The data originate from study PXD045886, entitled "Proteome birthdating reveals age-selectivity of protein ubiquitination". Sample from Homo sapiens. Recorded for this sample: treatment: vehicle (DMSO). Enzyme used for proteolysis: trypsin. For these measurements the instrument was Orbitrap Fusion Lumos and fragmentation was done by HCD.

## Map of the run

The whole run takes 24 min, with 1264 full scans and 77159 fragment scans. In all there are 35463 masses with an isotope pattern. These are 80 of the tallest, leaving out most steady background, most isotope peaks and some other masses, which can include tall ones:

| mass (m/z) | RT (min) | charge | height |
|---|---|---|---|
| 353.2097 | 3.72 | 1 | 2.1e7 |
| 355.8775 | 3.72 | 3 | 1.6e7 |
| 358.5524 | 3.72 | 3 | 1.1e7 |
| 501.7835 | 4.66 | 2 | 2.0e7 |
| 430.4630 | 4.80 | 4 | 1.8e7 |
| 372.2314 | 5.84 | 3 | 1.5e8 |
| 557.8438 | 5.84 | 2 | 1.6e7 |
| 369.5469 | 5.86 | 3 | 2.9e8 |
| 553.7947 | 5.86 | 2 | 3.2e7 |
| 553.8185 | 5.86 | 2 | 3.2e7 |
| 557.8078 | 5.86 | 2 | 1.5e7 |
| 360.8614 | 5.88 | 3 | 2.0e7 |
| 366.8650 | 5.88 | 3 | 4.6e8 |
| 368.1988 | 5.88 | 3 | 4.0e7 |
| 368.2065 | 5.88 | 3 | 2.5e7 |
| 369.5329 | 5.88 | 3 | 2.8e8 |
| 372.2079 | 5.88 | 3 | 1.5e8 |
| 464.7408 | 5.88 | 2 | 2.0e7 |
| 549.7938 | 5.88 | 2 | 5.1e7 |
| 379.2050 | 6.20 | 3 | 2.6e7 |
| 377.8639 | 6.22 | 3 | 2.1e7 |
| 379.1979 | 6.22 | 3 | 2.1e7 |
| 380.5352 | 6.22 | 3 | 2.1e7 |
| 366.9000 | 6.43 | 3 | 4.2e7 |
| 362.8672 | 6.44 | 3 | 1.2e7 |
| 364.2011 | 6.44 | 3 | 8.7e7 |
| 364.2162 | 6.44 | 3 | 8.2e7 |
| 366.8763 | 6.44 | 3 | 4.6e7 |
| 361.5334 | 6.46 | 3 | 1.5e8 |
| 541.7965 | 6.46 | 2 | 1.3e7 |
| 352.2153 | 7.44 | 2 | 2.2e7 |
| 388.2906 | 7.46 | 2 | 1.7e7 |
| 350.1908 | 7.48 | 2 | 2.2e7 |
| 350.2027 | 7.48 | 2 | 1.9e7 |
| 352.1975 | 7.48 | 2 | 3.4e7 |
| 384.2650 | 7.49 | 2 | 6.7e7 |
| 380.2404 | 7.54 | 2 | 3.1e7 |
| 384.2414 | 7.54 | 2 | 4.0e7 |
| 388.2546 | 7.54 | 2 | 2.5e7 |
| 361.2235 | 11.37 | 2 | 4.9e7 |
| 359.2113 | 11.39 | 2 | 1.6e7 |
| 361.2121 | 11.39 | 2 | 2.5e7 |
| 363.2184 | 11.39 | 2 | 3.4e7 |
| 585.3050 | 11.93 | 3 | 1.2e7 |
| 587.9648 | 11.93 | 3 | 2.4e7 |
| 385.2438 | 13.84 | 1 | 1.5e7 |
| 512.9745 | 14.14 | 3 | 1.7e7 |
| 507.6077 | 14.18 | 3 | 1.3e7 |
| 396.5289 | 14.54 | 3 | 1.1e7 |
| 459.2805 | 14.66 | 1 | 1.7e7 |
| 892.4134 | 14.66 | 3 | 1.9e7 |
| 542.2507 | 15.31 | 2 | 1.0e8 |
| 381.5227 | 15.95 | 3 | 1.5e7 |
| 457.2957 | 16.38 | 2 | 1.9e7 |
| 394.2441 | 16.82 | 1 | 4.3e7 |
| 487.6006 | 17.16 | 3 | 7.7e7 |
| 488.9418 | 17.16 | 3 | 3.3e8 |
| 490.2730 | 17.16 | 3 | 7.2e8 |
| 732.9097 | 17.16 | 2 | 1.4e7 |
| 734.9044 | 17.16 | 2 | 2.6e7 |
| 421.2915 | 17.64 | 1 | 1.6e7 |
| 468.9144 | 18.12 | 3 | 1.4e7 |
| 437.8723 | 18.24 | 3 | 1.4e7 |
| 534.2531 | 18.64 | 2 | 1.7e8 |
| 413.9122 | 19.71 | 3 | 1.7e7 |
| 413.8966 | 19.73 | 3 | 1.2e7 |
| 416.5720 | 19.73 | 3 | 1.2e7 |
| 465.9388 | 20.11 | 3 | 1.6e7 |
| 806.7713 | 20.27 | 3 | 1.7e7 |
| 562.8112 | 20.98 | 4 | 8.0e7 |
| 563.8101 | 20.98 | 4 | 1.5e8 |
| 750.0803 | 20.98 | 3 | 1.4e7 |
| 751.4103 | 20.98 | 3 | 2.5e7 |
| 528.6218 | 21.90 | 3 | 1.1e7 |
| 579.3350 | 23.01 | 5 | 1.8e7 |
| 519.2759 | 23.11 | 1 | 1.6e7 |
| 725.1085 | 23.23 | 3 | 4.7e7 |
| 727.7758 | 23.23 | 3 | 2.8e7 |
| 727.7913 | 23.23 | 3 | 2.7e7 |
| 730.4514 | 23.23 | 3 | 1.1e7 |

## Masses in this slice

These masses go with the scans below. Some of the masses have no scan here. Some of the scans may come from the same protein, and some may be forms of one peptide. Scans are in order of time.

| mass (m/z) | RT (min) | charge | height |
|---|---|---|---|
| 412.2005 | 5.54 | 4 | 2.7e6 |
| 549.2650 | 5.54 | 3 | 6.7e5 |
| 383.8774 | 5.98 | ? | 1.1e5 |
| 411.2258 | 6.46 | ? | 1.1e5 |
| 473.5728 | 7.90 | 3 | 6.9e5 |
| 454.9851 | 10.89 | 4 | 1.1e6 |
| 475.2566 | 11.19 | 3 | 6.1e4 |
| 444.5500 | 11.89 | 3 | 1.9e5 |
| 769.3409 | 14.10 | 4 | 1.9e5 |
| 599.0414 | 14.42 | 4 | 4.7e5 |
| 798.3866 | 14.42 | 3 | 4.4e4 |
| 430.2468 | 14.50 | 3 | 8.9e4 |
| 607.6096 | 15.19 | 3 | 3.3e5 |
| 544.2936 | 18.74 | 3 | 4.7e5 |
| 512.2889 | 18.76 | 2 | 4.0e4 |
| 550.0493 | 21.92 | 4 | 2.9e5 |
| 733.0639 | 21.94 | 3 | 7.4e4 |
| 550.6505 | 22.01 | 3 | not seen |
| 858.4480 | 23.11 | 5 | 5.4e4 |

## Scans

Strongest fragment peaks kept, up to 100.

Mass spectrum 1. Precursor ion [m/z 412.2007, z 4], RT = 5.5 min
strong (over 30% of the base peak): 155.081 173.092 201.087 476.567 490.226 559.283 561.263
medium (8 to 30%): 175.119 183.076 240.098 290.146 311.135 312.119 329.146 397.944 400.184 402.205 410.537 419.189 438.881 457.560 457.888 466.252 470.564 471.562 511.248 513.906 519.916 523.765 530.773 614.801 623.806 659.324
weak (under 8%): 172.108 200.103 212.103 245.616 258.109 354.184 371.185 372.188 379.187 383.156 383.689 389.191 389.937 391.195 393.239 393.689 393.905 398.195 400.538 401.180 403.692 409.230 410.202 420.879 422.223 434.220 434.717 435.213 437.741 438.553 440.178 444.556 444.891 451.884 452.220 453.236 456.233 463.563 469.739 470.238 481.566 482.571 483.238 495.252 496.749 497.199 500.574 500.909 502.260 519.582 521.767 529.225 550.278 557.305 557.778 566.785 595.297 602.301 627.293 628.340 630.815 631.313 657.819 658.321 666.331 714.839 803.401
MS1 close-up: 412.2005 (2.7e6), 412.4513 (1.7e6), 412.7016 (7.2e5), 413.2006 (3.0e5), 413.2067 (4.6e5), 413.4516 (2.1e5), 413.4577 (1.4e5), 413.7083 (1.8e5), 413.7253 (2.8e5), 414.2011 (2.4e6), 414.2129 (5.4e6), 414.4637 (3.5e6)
Matched peaks: internal QA-CO (172.108), a2 (173.092), y1 (175.119), b2-H2O (183.076), internal QA (200.103), b2 (201.087), internal EQ-H2O (240.098), y4++ (245.616), internal EQ (258.109), y2 (290.146), b3-H2O (311.135), b3-NH3 (312.119), b3 (329.146), a4 (372.188), b4-NH3 (383.156), y6-NH3++ (393.689), b4 (400.184), y3-H2O (401.180), y6++ (402.205), y3 (419.189), y7++ (466.252), y12+++ (482.571), y4 (490.226), y8++ (523.765), b5 (529.225), y9-H2O++ (550.278), internal ADKK[+114.0429] (557.305), y9++ (559.283), y5 (561.263), y10-H2O++ (614.801), y10++ (623.806), y11++ (659.324), y12-NH3++ (714.839), y6 (803.401)
Leading candidate: AEQAEADKK[+114.0429]AAEDR
Assignment confidence: 98%

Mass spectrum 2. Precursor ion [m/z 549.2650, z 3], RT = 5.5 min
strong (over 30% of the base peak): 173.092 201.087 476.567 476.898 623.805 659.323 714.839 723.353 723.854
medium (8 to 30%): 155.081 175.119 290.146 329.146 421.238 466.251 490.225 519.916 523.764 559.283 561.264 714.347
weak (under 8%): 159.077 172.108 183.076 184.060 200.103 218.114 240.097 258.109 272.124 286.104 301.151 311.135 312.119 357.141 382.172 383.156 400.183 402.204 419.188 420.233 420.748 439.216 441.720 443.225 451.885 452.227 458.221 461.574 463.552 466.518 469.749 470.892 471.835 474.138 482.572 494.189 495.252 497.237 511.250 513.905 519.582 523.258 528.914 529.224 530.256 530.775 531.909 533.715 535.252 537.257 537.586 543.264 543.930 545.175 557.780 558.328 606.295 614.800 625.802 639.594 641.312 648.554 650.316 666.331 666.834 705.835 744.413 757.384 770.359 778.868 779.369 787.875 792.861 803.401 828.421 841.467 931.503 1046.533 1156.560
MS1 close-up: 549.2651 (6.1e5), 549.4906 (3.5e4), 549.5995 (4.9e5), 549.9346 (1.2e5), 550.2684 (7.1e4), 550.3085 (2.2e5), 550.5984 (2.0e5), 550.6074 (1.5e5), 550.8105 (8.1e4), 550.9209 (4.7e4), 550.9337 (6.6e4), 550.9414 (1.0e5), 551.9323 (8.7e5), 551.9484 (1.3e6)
Same neutral mass as scan 1, at another charge and at about the same time. Recurring here: that scan's y6, y6++, y7++, y8++, y9++, y10++, y11++ and y12+++.
Matched peaks: internal QA-CO (172.108), a2 (173.092), y1 (175.119), b2-H2O (183.076), internal QA (200.103), b2 (201.087), internal EQ-H2O (240.097), internal EQ (258.109), internal AEA (272.124), y2 (290.146), a3 (301.151), b3-H2O (311.135), b3-NH3 (312.119), b3 (329.146), b4-H2O (382.172), b4-NH3 (383.156), b4 (400.183), y6++ (402.204), y3 (419.188), y7++ (466.251), y12+++ (482.572), y4 (490.225), y8++ (523.764), b5 (529.224), b9++ (543.264), y9++ (559.283), y5 (561.264), y10-H2O++ (614.800), y10++ (623.805), y11-H2O++ (650.316), y11++ (659.323), y12-H2O++ (714.347), y12-NH3++ (714.839), y12++ (723.353), y12++ iso1 (723.854), y13-H2O++ (778.868), y13-H2O++ iso1 (779.369), y13++ (787.875), y6 (803.401), y7 (931.503), b10 (1156.560)
Leading candidate: AEQAEADKK[+114.0429]AAEDR
Assignment confidence: 98%

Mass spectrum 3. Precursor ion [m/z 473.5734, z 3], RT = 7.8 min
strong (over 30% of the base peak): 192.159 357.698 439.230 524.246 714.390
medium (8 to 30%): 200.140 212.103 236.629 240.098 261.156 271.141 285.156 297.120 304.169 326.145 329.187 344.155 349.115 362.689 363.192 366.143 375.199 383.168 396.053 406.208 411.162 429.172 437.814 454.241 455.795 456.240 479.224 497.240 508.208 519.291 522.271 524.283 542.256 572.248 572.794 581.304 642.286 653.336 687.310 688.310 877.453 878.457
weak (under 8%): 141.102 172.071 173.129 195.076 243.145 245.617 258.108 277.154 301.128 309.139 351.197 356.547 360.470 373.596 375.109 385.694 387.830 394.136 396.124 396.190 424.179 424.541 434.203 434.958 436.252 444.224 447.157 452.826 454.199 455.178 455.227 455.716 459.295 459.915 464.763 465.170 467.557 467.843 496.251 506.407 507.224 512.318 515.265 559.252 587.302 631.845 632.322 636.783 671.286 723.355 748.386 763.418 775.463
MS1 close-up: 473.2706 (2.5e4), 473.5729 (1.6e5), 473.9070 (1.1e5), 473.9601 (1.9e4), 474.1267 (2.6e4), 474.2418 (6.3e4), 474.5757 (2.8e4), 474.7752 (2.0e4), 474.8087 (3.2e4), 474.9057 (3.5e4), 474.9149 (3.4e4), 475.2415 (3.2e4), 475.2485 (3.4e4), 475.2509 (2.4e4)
Matched peaks: y4++ (236.629), b2-H2O (240.098), y2-H2O (243.145), b2 (258.108), y2 (261.156), internal GNI (285.156), b3-H2O (297.120), internal PNN (326.145), y5++ (357.698), y3 (375.199), b4-H2O (411.162), b4 (429.172), y6++ (439.230), y4-H2O (454.241), y4-NH3 (455.227), internal IYK[+114.0429] (519.291), b5-H2O (524.246), b5 (542.256), y9-NH3++ (572.794), y9++ (581.304), b6-H2O (687.310), y5 (714.390), y6 (877.453), y6 iso1 (878.457)
Leading candidate: EQGNIYK[+114.0429]PNNK
Assignment confidence: 99%

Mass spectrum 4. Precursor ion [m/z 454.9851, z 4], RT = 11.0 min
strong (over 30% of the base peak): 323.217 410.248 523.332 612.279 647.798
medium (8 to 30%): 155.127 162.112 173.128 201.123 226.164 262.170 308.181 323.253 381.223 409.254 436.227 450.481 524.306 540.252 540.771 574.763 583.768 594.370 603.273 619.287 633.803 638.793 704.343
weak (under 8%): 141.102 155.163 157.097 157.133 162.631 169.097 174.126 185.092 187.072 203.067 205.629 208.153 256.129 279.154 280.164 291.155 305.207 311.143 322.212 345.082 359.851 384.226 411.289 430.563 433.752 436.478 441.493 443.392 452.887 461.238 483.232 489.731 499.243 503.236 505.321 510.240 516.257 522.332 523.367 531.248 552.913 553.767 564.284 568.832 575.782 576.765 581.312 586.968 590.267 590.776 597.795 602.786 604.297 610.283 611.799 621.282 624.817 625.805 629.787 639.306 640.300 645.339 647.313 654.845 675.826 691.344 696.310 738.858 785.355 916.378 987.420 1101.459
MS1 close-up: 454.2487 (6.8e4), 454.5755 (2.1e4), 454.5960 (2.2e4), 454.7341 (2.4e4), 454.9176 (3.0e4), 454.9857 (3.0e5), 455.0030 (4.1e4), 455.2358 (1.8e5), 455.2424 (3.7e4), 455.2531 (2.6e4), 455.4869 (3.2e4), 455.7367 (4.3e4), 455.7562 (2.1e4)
Matched peaks: nothing assigned
Leading candidate: unidentified

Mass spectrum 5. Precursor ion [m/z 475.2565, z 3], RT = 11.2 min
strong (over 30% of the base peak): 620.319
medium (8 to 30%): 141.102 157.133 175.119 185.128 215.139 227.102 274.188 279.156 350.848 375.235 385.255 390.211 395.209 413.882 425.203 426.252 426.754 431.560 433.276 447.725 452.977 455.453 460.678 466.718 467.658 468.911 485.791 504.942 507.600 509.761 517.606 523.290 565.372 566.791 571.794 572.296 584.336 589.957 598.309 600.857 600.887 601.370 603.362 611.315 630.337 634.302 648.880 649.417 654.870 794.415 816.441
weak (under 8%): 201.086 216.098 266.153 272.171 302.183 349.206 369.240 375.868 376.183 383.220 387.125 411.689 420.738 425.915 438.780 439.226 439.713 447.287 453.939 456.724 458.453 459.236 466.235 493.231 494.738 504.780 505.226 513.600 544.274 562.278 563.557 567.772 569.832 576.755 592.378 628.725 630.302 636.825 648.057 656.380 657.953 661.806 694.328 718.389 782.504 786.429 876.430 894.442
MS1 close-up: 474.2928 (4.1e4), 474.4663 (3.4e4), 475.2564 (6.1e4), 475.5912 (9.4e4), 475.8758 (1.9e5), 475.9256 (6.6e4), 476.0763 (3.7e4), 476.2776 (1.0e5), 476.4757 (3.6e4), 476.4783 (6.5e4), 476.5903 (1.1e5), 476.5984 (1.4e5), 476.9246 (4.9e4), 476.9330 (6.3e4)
Matched peaks: a2 (157.133), y1 (175.119), b2 (185.128), y2 (274.188), y4++ (302.183), y10+++ (413.882), internal PPET (425.203), internal DSK[+114.0429]V (544.274), b10-H2O++ (566.791), y9++ (571.794), y4 (603.362), y10-H2O++ (611.315), y10++ (620.319), y5 (718.389)
Leading candidate: IAPPETPDSK[+114.0429]VR
Assignment confidence: 99%

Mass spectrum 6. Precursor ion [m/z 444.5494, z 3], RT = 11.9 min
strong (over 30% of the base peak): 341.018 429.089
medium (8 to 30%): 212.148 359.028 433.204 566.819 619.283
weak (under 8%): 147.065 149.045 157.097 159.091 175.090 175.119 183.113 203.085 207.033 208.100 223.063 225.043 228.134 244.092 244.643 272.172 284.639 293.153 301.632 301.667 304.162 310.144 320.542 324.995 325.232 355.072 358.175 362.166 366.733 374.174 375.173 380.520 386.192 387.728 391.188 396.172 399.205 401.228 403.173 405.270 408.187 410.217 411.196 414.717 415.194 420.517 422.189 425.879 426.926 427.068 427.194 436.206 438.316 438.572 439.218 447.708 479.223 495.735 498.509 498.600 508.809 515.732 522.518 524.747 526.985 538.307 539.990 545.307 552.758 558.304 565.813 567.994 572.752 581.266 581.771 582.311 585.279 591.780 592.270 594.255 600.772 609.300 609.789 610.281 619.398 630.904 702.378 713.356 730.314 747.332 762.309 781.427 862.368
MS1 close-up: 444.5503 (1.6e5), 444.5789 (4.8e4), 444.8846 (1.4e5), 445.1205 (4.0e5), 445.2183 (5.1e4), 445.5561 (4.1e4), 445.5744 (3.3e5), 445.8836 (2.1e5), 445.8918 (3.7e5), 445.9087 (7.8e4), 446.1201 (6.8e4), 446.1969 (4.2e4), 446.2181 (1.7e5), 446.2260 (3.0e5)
Matched peaks: imm W (159.091), y1 (175.119), y3-H2O++ (208.100), b2 (228.134), b4-NH3++ (284.639), b4++ (293.153), y4-NH3++ (301.632), y2 (304.162), y4++ (310.144), y5++ (374.174), y3-H2O (415.194), y3 (433.204), y7++ (552.758), y8-H2O++ (600.772), y4 (619.283), b5 (713.356), y5-NH3 (730.314), y6 (862.368)
Leading candidate: LNK[+114.0429]DQWEER
Assignment confidence: 99%

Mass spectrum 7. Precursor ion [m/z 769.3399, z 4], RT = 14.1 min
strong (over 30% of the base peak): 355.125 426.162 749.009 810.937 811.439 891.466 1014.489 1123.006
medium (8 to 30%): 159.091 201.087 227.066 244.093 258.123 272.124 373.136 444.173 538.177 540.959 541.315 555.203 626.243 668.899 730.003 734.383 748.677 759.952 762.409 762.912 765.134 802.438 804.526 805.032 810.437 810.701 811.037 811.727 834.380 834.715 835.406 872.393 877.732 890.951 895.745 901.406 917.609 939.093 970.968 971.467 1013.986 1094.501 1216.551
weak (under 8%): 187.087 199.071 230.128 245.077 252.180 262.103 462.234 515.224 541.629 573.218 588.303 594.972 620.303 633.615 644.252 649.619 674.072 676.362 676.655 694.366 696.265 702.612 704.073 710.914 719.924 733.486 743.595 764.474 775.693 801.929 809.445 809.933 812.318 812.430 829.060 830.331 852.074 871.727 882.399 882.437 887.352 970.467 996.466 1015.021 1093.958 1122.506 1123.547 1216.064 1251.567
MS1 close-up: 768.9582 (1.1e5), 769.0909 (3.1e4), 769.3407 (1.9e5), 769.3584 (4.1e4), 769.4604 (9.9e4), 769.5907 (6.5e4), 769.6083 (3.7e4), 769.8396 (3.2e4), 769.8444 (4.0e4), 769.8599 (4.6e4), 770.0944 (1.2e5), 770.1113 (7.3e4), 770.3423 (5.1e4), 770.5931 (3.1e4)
Matched peaks: imm W (159.091), b2-H2O (227.066), b2 (245.077), internal AEA (272.124), b3-H2O (355.125), b3 (373.136), b4-H2O (426.162), b4 (444.173), b5-H2O (555.203), b5 (573.218), b6-H2O (626.243), b6 (644.252), y20+++ (748.677), y20+++ iso1 (749.009), y15-NH3++ (801.929), y15-NH3++ iso1 (802.438), y15++ (810.437), y21+++ (810.701), y15++ iso1 (810.937), y21+++ iso1 (811.037), y15++ iso2 (811.439), b7-H2O (812.318), b7 (830.331), y22+++ (834.380), y22+++ iso1 (834.715), b8 (887.352), y17++ (970.467), y17++ iso1 (970.968), y17++ iso2 (971.467), y18++ (1013.986), y18++ iso1 (1014.489), y20++ (1122.506), y20++ iso1 (1123.006)
Leading candidate: EDQAEAWGC[+57.0215]SC[+57.0215]C[+57.0215]PPETKHQ[+0.9840]ALSGTPKK isolated at M+1
Assignment confidence: 75%

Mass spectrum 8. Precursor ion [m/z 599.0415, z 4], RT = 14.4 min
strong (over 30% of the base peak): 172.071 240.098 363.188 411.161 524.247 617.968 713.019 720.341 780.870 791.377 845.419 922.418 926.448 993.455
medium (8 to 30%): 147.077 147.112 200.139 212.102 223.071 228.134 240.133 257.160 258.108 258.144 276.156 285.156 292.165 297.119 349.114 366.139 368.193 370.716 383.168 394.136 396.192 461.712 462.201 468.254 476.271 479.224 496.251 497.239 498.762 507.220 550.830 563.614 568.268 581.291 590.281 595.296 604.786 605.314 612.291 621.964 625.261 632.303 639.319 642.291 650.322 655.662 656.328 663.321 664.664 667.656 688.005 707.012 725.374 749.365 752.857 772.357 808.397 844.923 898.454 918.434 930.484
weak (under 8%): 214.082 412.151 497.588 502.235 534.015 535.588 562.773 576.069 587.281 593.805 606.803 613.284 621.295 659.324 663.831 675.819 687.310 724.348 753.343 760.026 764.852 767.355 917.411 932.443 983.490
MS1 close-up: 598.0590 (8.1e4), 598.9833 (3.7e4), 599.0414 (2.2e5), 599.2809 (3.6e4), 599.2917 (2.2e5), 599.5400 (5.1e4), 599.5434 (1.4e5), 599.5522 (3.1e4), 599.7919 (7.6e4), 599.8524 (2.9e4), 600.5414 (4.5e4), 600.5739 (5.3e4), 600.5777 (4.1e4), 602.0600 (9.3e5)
Relative to scan 3, this peptide measures about 974.44 Da heavier. Shared peaks include that scan's b2. Moved by the same mass, divided by the ion's charge: scan 3's y5++ to 844.923 (y14++ here), y6++ to 926.448 (y15++ here).
Matched peaks: y1 (147.112), internal GN (172.071), internal NI-CO (200.139), internal PN (212.102), internal NI (228.134), b2-H2O (240.098), b2 (258.108), y2-H2O (258.144), y2 (276.156), internal GNI (285.156), internal YK (292.165), b3-H2O (297.119), y3 (363.188), y7++ (396.192), b4-H2O (411.161), y8++ (461.712), y4 (476.271), b5-H2O (524.247), y14+++ (563.614), y5 (605.314), y15+++ (617.968), internal PNNK[+114.0429]A (639.319), y16+++ (655.662), b6-H2O (687.310), y6 (720.341), y13-NH3++ (772.357), y13++ (780.870), y7 (791.377), y14++ (844.923), y14++ iso1 (845.419), y8 (922.418), y15++ (926.448), y9 (993.455)
Leading candidate: EQGNIYKPNNK[+114.0429]AMADELSEK
Assignment confidence: 90%
Could also be: EQGNIYK[+114.0429]PNNKAMADELSEK (confidence 10%)

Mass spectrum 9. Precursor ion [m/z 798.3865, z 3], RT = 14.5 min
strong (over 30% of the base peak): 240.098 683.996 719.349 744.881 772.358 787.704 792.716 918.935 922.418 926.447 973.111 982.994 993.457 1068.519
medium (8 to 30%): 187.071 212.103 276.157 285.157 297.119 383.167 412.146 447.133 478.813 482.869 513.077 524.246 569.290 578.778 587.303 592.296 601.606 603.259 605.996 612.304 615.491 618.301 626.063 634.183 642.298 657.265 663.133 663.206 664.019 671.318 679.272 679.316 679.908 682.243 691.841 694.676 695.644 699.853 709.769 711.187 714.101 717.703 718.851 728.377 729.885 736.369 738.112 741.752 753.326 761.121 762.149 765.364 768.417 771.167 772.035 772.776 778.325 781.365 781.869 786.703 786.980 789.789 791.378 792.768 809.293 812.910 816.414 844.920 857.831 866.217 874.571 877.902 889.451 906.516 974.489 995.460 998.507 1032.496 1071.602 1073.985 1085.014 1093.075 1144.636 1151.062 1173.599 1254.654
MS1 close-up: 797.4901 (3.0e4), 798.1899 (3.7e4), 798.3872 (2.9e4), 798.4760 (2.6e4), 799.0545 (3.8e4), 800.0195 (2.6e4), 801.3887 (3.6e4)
Matched peaks: b2-H2O (240.098), y2 (276.157), internal GNI (285.157), b3-H2O (297.119), b4-NH3 (412.146), b5-H2O (524.246), y5-H2O (587.303), y11++ (618.301), b11-H2O++ (691.841), b12++ (736.369), y7 (791.378), parent-NH3+++ (792.716), y14++ (844.920), y8 (922.418), y15++ (926.447), y16++ (982.994), y9 (993.457), y18++ (1068.519)
Leading candidate: EQGNIYK[+114.0429]PNNKAMADELSEK
Assignment confidence: 45%
Could also be: EQGNIYKPNNK[+114.0429]AMADELSEK (confidence 45%)

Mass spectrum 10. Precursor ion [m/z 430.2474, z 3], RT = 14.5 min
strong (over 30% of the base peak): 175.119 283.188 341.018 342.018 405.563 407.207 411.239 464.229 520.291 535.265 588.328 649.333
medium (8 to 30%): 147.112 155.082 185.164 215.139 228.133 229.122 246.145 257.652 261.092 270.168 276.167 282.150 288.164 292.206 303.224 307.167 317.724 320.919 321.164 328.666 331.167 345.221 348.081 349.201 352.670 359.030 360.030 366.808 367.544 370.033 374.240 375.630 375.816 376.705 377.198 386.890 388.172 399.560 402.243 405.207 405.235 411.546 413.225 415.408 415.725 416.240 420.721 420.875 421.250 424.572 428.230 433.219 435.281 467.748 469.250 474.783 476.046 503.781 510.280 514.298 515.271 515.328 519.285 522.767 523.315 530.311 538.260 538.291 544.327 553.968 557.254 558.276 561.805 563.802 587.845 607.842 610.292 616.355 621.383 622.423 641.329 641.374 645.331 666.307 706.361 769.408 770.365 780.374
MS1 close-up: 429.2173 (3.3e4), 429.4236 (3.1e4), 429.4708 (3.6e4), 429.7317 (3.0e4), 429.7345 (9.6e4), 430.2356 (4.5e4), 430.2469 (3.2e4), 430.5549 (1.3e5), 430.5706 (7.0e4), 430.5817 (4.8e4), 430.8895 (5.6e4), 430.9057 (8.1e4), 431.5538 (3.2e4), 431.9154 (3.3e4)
Matched peaks: nothing assigned
Leading candidate: not identified

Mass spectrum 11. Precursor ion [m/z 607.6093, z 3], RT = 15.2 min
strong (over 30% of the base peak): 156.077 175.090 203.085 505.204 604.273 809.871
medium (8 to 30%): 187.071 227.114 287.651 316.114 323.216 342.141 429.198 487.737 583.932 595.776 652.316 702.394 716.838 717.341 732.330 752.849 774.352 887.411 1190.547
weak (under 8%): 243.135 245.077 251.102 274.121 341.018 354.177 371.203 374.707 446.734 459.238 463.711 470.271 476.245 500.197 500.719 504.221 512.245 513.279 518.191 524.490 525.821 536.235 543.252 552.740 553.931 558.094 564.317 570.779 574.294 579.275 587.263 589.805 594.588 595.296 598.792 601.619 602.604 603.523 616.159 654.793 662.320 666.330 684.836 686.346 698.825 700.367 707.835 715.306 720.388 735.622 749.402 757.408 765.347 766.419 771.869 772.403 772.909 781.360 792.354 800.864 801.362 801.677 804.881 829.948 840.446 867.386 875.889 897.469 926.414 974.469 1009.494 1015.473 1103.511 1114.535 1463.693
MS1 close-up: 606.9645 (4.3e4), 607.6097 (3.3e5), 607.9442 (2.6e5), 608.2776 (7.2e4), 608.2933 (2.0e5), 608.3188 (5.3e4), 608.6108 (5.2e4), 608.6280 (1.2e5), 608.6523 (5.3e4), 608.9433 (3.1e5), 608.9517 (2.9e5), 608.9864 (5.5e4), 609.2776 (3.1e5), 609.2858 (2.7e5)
Matched peaks: y1 (156.077), a2 (175.090), internal AD (187.071), b2 (203.085), y2 (227.114), internal EL (243.135), internal DE (245.077), b3 (274.121), internal ADE (316.114), y3 (342.141), internal K[+114.0429]Q (371.203), internal ADEL (429.198), internal K[+114.0429]QV (470.271), y7++ (487.737), y4 (505.204), b5 (518.191), y8-H2O++ (543.252), y14+++ (583.932), y9-NH3++ (587.263), y9++ (595.776), y5 (604.273), y10++ (652.316), y11-H2O++ (707.835), y6-NH3 (715.306), y11++ (716.838), y11++ iso1 (717.341), y6 (732.330), y12-H2O++ (765.347), y12++ (774.352), y13-H2O++ (800.864), y13-NH3++ (801.362), y13++ (809.871), y7 (974.469), y8 (1103.511), y9 (1190.547)
Leading candidate: AMADELSEK[+114.0429]QVYDAH
Assignment confidence: 99%

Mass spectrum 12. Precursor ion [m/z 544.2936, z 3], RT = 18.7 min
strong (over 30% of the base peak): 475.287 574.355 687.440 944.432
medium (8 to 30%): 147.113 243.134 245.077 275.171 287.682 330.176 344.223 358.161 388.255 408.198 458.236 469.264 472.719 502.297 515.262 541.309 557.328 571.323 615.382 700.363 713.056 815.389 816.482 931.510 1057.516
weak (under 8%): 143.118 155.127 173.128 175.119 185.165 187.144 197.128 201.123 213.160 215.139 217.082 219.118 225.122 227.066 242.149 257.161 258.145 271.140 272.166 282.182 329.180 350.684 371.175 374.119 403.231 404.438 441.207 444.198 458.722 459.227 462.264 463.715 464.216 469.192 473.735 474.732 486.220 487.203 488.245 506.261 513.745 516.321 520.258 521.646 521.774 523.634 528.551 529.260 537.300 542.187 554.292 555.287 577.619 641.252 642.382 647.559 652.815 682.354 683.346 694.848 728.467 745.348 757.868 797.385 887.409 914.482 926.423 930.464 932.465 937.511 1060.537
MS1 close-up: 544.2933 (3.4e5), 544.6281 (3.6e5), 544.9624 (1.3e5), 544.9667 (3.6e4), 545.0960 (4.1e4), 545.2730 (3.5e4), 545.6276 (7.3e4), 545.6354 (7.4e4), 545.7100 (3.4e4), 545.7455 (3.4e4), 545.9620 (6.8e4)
Matched peaks: y1 (147.113), internal SL-CO (173.128), internal LV-CO (185.165), internal SL (201.123), internal LV (213.160), internal LE-CO (215.139), internal ED-CO (217.082), internal LE-H2O (225.122), internal ED-H2O (227.066), internal QL (242.149), internal LE (243.134), internal ED (245.077), y2-H2O (257.161), y2-NH3 (258.145), y2 (275.171), y5++ (287.682), internal SLQ (329.180), b2 (330.176), y6++ (344.223), b5++ (350.684), internal LED (358.161), internal EDE (374.119), y3 (388.255), b6++ (408.198), b3-NH3 (441.207), b3 (458.236), b7-H2O++ (463.715), b7-H2O++ iso1 (464.216), b7++ (472.719), y4 (475.287), internal QLED (486.220), internal LEDE (487.203), b8-H2O++ (520.258), y9-H2O++ (521.774), b8++ (529.260), b4-NH3 (554.292), y5-NH3 (557.328), b4 (571.323), y5 (574.355), b5-H2O (682.354), y6 (687.440), b5 (700.363), b6-H2O (797.385), b6 (815.389), y7 (816.482), y8-NH3 (914.482), b7-H2O (926.423), y8 (931.510), b7 (944.432), b8 (1057.516)
Leading candidate: SK[+114.0429]QLEDELVSLQK
Assignment confidence: 99%

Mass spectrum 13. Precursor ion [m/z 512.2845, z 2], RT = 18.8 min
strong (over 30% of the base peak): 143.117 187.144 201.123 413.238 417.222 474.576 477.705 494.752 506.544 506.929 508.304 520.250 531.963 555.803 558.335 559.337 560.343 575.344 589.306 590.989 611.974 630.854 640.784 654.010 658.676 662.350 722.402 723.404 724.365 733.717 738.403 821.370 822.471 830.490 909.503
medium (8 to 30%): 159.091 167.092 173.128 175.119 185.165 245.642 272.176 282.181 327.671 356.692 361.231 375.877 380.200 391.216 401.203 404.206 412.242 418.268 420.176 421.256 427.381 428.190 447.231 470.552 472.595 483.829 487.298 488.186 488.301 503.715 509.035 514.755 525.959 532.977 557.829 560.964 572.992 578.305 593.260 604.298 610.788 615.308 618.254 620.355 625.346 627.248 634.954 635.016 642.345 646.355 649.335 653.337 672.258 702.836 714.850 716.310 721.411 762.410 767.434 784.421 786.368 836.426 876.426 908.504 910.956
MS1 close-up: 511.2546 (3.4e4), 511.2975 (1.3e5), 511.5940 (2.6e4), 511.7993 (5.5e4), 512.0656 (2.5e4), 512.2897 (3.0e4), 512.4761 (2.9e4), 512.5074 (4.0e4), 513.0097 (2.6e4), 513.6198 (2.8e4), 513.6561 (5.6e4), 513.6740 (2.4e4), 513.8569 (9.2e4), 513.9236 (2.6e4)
Matched peaks: nothing assigned
Leading candidate: no reliable match

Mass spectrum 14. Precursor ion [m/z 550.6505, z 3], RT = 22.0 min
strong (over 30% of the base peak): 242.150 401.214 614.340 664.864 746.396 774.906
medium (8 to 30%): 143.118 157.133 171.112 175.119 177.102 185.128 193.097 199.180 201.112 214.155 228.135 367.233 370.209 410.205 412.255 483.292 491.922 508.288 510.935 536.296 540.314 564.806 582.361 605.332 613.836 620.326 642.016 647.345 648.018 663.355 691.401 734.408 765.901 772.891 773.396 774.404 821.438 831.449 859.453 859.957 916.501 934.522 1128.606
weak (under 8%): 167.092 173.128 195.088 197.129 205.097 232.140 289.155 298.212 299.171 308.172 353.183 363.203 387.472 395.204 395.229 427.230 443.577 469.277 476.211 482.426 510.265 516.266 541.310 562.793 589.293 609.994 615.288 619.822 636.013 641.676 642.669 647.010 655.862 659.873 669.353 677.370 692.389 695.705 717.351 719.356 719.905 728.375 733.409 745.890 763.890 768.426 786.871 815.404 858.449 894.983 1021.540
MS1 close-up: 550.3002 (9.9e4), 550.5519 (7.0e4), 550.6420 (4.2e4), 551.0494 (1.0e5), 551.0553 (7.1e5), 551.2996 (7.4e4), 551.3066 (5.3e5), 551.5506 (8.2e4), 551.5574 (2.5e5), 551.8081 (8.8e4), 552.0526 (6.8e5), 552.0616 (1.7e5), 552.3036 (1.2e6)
Matched peaks: y1 (185.128), b3 (228.135), b4 (299.171), b5 (412.255), b6 (483.292), b16++ (733.409), b9 (734.408), b10 (821.438)
Leading candidate: AGVALAPGPSGR[+10.0083]R[+10.0083]PSAR[+10.0083]
Assignment confidence: 30%

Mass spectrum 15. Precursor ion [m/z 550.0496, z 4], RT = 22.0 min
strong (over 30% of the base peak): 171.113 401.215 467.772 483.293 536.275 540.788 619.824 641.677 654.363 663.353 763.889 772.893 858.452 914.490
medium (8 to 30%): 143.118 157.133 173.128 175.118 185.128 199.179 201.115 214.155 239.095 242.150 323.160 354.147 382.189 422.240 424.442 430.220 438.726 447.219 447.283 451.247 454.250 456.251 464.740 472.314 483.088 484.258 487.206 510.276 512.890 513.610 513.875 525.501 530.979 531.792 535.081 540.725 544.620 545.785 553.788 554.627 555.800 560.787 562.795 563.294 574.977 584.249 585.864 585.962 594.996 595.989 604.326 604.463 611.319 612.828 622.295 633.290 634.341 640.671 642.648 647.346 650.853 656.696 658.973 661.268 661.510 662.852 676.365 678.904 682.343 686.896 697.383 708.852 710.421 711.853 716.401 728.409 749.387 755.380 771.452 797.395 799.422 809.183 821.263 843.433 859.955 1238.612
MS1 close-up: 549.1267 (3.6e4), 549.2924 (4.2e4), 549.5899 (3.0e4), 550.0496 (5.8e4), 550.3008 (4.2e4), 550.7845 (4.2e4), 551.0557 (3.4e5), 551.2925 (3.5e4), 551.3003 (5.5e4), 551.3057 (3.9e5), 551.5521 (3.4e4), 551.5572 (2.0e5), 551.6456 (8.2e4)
Matched peaks: y1 (175.118), a3 (214.155), b3 (242.150), y3 (401.215), b5 (483.293), y9-H2O++ (553.788), y9++ (562.795), y9++ iso1 (563.294), b13++ (634.341), y11++ (662.852), b8 (710.421), y13-H2O++ (763.889), y13++ (772.893), y16++ (914.490)
Leading candidate: GAIQLGIGYTVGHLSSK[+114.0429]PER
Assignment confidence: 98%

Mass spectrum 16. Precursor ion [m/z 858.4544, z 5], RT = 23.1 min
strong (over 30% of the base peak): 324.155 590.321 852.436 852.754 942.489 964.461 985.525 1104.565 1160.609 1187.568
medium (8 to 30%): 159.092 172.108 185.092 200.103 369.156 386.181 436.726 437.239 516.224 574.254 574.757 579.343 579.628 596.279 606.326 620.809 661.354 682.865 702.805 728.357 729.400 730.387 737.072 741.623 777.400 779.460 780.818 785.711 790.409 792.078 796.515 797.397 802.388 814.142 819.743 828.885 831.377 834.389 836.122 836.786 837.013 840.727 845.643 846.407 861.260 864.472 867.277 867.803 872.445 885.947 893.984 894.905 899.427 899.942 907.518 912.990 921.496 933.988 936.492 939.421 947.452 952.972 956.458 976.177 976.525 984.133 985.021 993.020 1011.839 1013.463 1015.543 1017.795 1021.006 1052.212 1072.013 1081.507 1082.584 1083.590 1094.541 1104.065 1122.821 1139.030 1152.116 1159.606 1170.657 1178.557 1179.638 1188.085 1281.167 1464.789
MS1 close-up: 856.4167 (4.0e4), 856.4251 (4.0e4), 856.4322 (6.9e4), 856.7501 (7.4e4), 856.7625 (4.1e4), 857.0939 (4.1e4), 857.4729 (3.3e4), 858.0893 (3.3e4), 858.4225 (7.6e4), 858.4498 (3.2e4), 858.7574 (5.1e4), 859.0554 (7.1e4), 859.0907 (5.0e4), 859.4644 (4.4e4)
Matched peaks: nothing assigned
Leading candidate: unidentified

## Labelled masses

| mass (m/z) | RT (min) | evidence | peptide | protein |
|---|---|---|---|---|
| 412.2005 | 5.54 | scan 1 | AEQAEADKK[+114.0429]AAEDR | TPM1 |
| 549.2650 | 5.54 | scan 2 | AEQAEADKK[+114.0429]AAEDR | TPM1 |
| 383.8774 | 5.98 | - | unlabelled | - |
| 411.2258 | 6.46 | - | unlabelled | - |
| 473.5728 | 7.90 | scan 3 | EQGNIYK[+114.0429]PNNK | CAV1 |
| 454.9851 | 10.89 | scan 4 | unlabelled | - |
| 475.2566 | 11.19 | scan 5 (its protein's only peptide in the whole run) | IAPPETPDSK[+114.0429]VR | IGF2BP1 (rests on one peptide) |
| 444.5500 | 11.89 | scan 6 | LNK[+114.0429]DQWEER | MSN |
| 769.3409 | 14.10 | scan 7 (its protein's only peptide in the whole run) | EDQAEAWGC[+57.0215]SC[+57.0215]C[+57.0215]PPETKHQ[+0.9840]ALSGTPKK isolated at M+1 (uncertain) | TSPAN10, if the peptide is right (rests on one peptide) |
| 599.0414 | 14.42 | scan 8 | EQGNIYKPNNK[+114.0429]AMADELSEK (site uncertain) | CAV1 |
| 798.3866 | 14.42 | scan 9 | EQGNIYK[+114.0429]PNNKAMADELSEK (site uncertain) | CAV1 |
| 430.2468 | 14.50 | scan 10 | unlabelled | - |
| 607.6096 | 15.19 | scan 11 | AMADELSEK[+114.0429]QVYDAH | CAV1 |
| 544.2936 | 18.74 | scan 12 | SK[+114.0429]QLEDELVSLQK | TPM1 |
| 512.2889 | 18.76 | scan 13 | unlabelled | - |
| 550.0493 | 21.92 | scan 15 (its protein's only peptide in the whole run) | GAIQLGIGYTVGHLSSK[+114.0429]PER | PIP5K1C (rests on one peptide) |
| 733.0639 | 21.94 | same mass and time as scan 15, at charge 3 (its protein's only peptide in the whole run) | GAIQLGIGYTVGHLSSK[+114.0429]PER | PIP5K1C (rests on one peptide) |
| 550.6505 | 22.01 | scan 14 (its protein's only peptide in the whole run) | AGVALAPGPSGR[+10.0083]R[+10.0083]PSAR[+10.0083] (only a guess) | KIAA1549, if the peptide is right (rests on one peptide) |
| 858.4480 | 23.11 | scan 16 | unlabelled | - |

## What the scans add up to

- Scans 1, 2 and 12: 2 peptides of Tropomyosin alpha-1 chain (TPM1, P09493). These scans cover residues 22-48 of its 284 residues.
- Scans 3, 8, 9 and 11: 3 peptides of Caveolin-1 (CAV1, Q03135). These scans cover residues 20-45 of its 178 residues.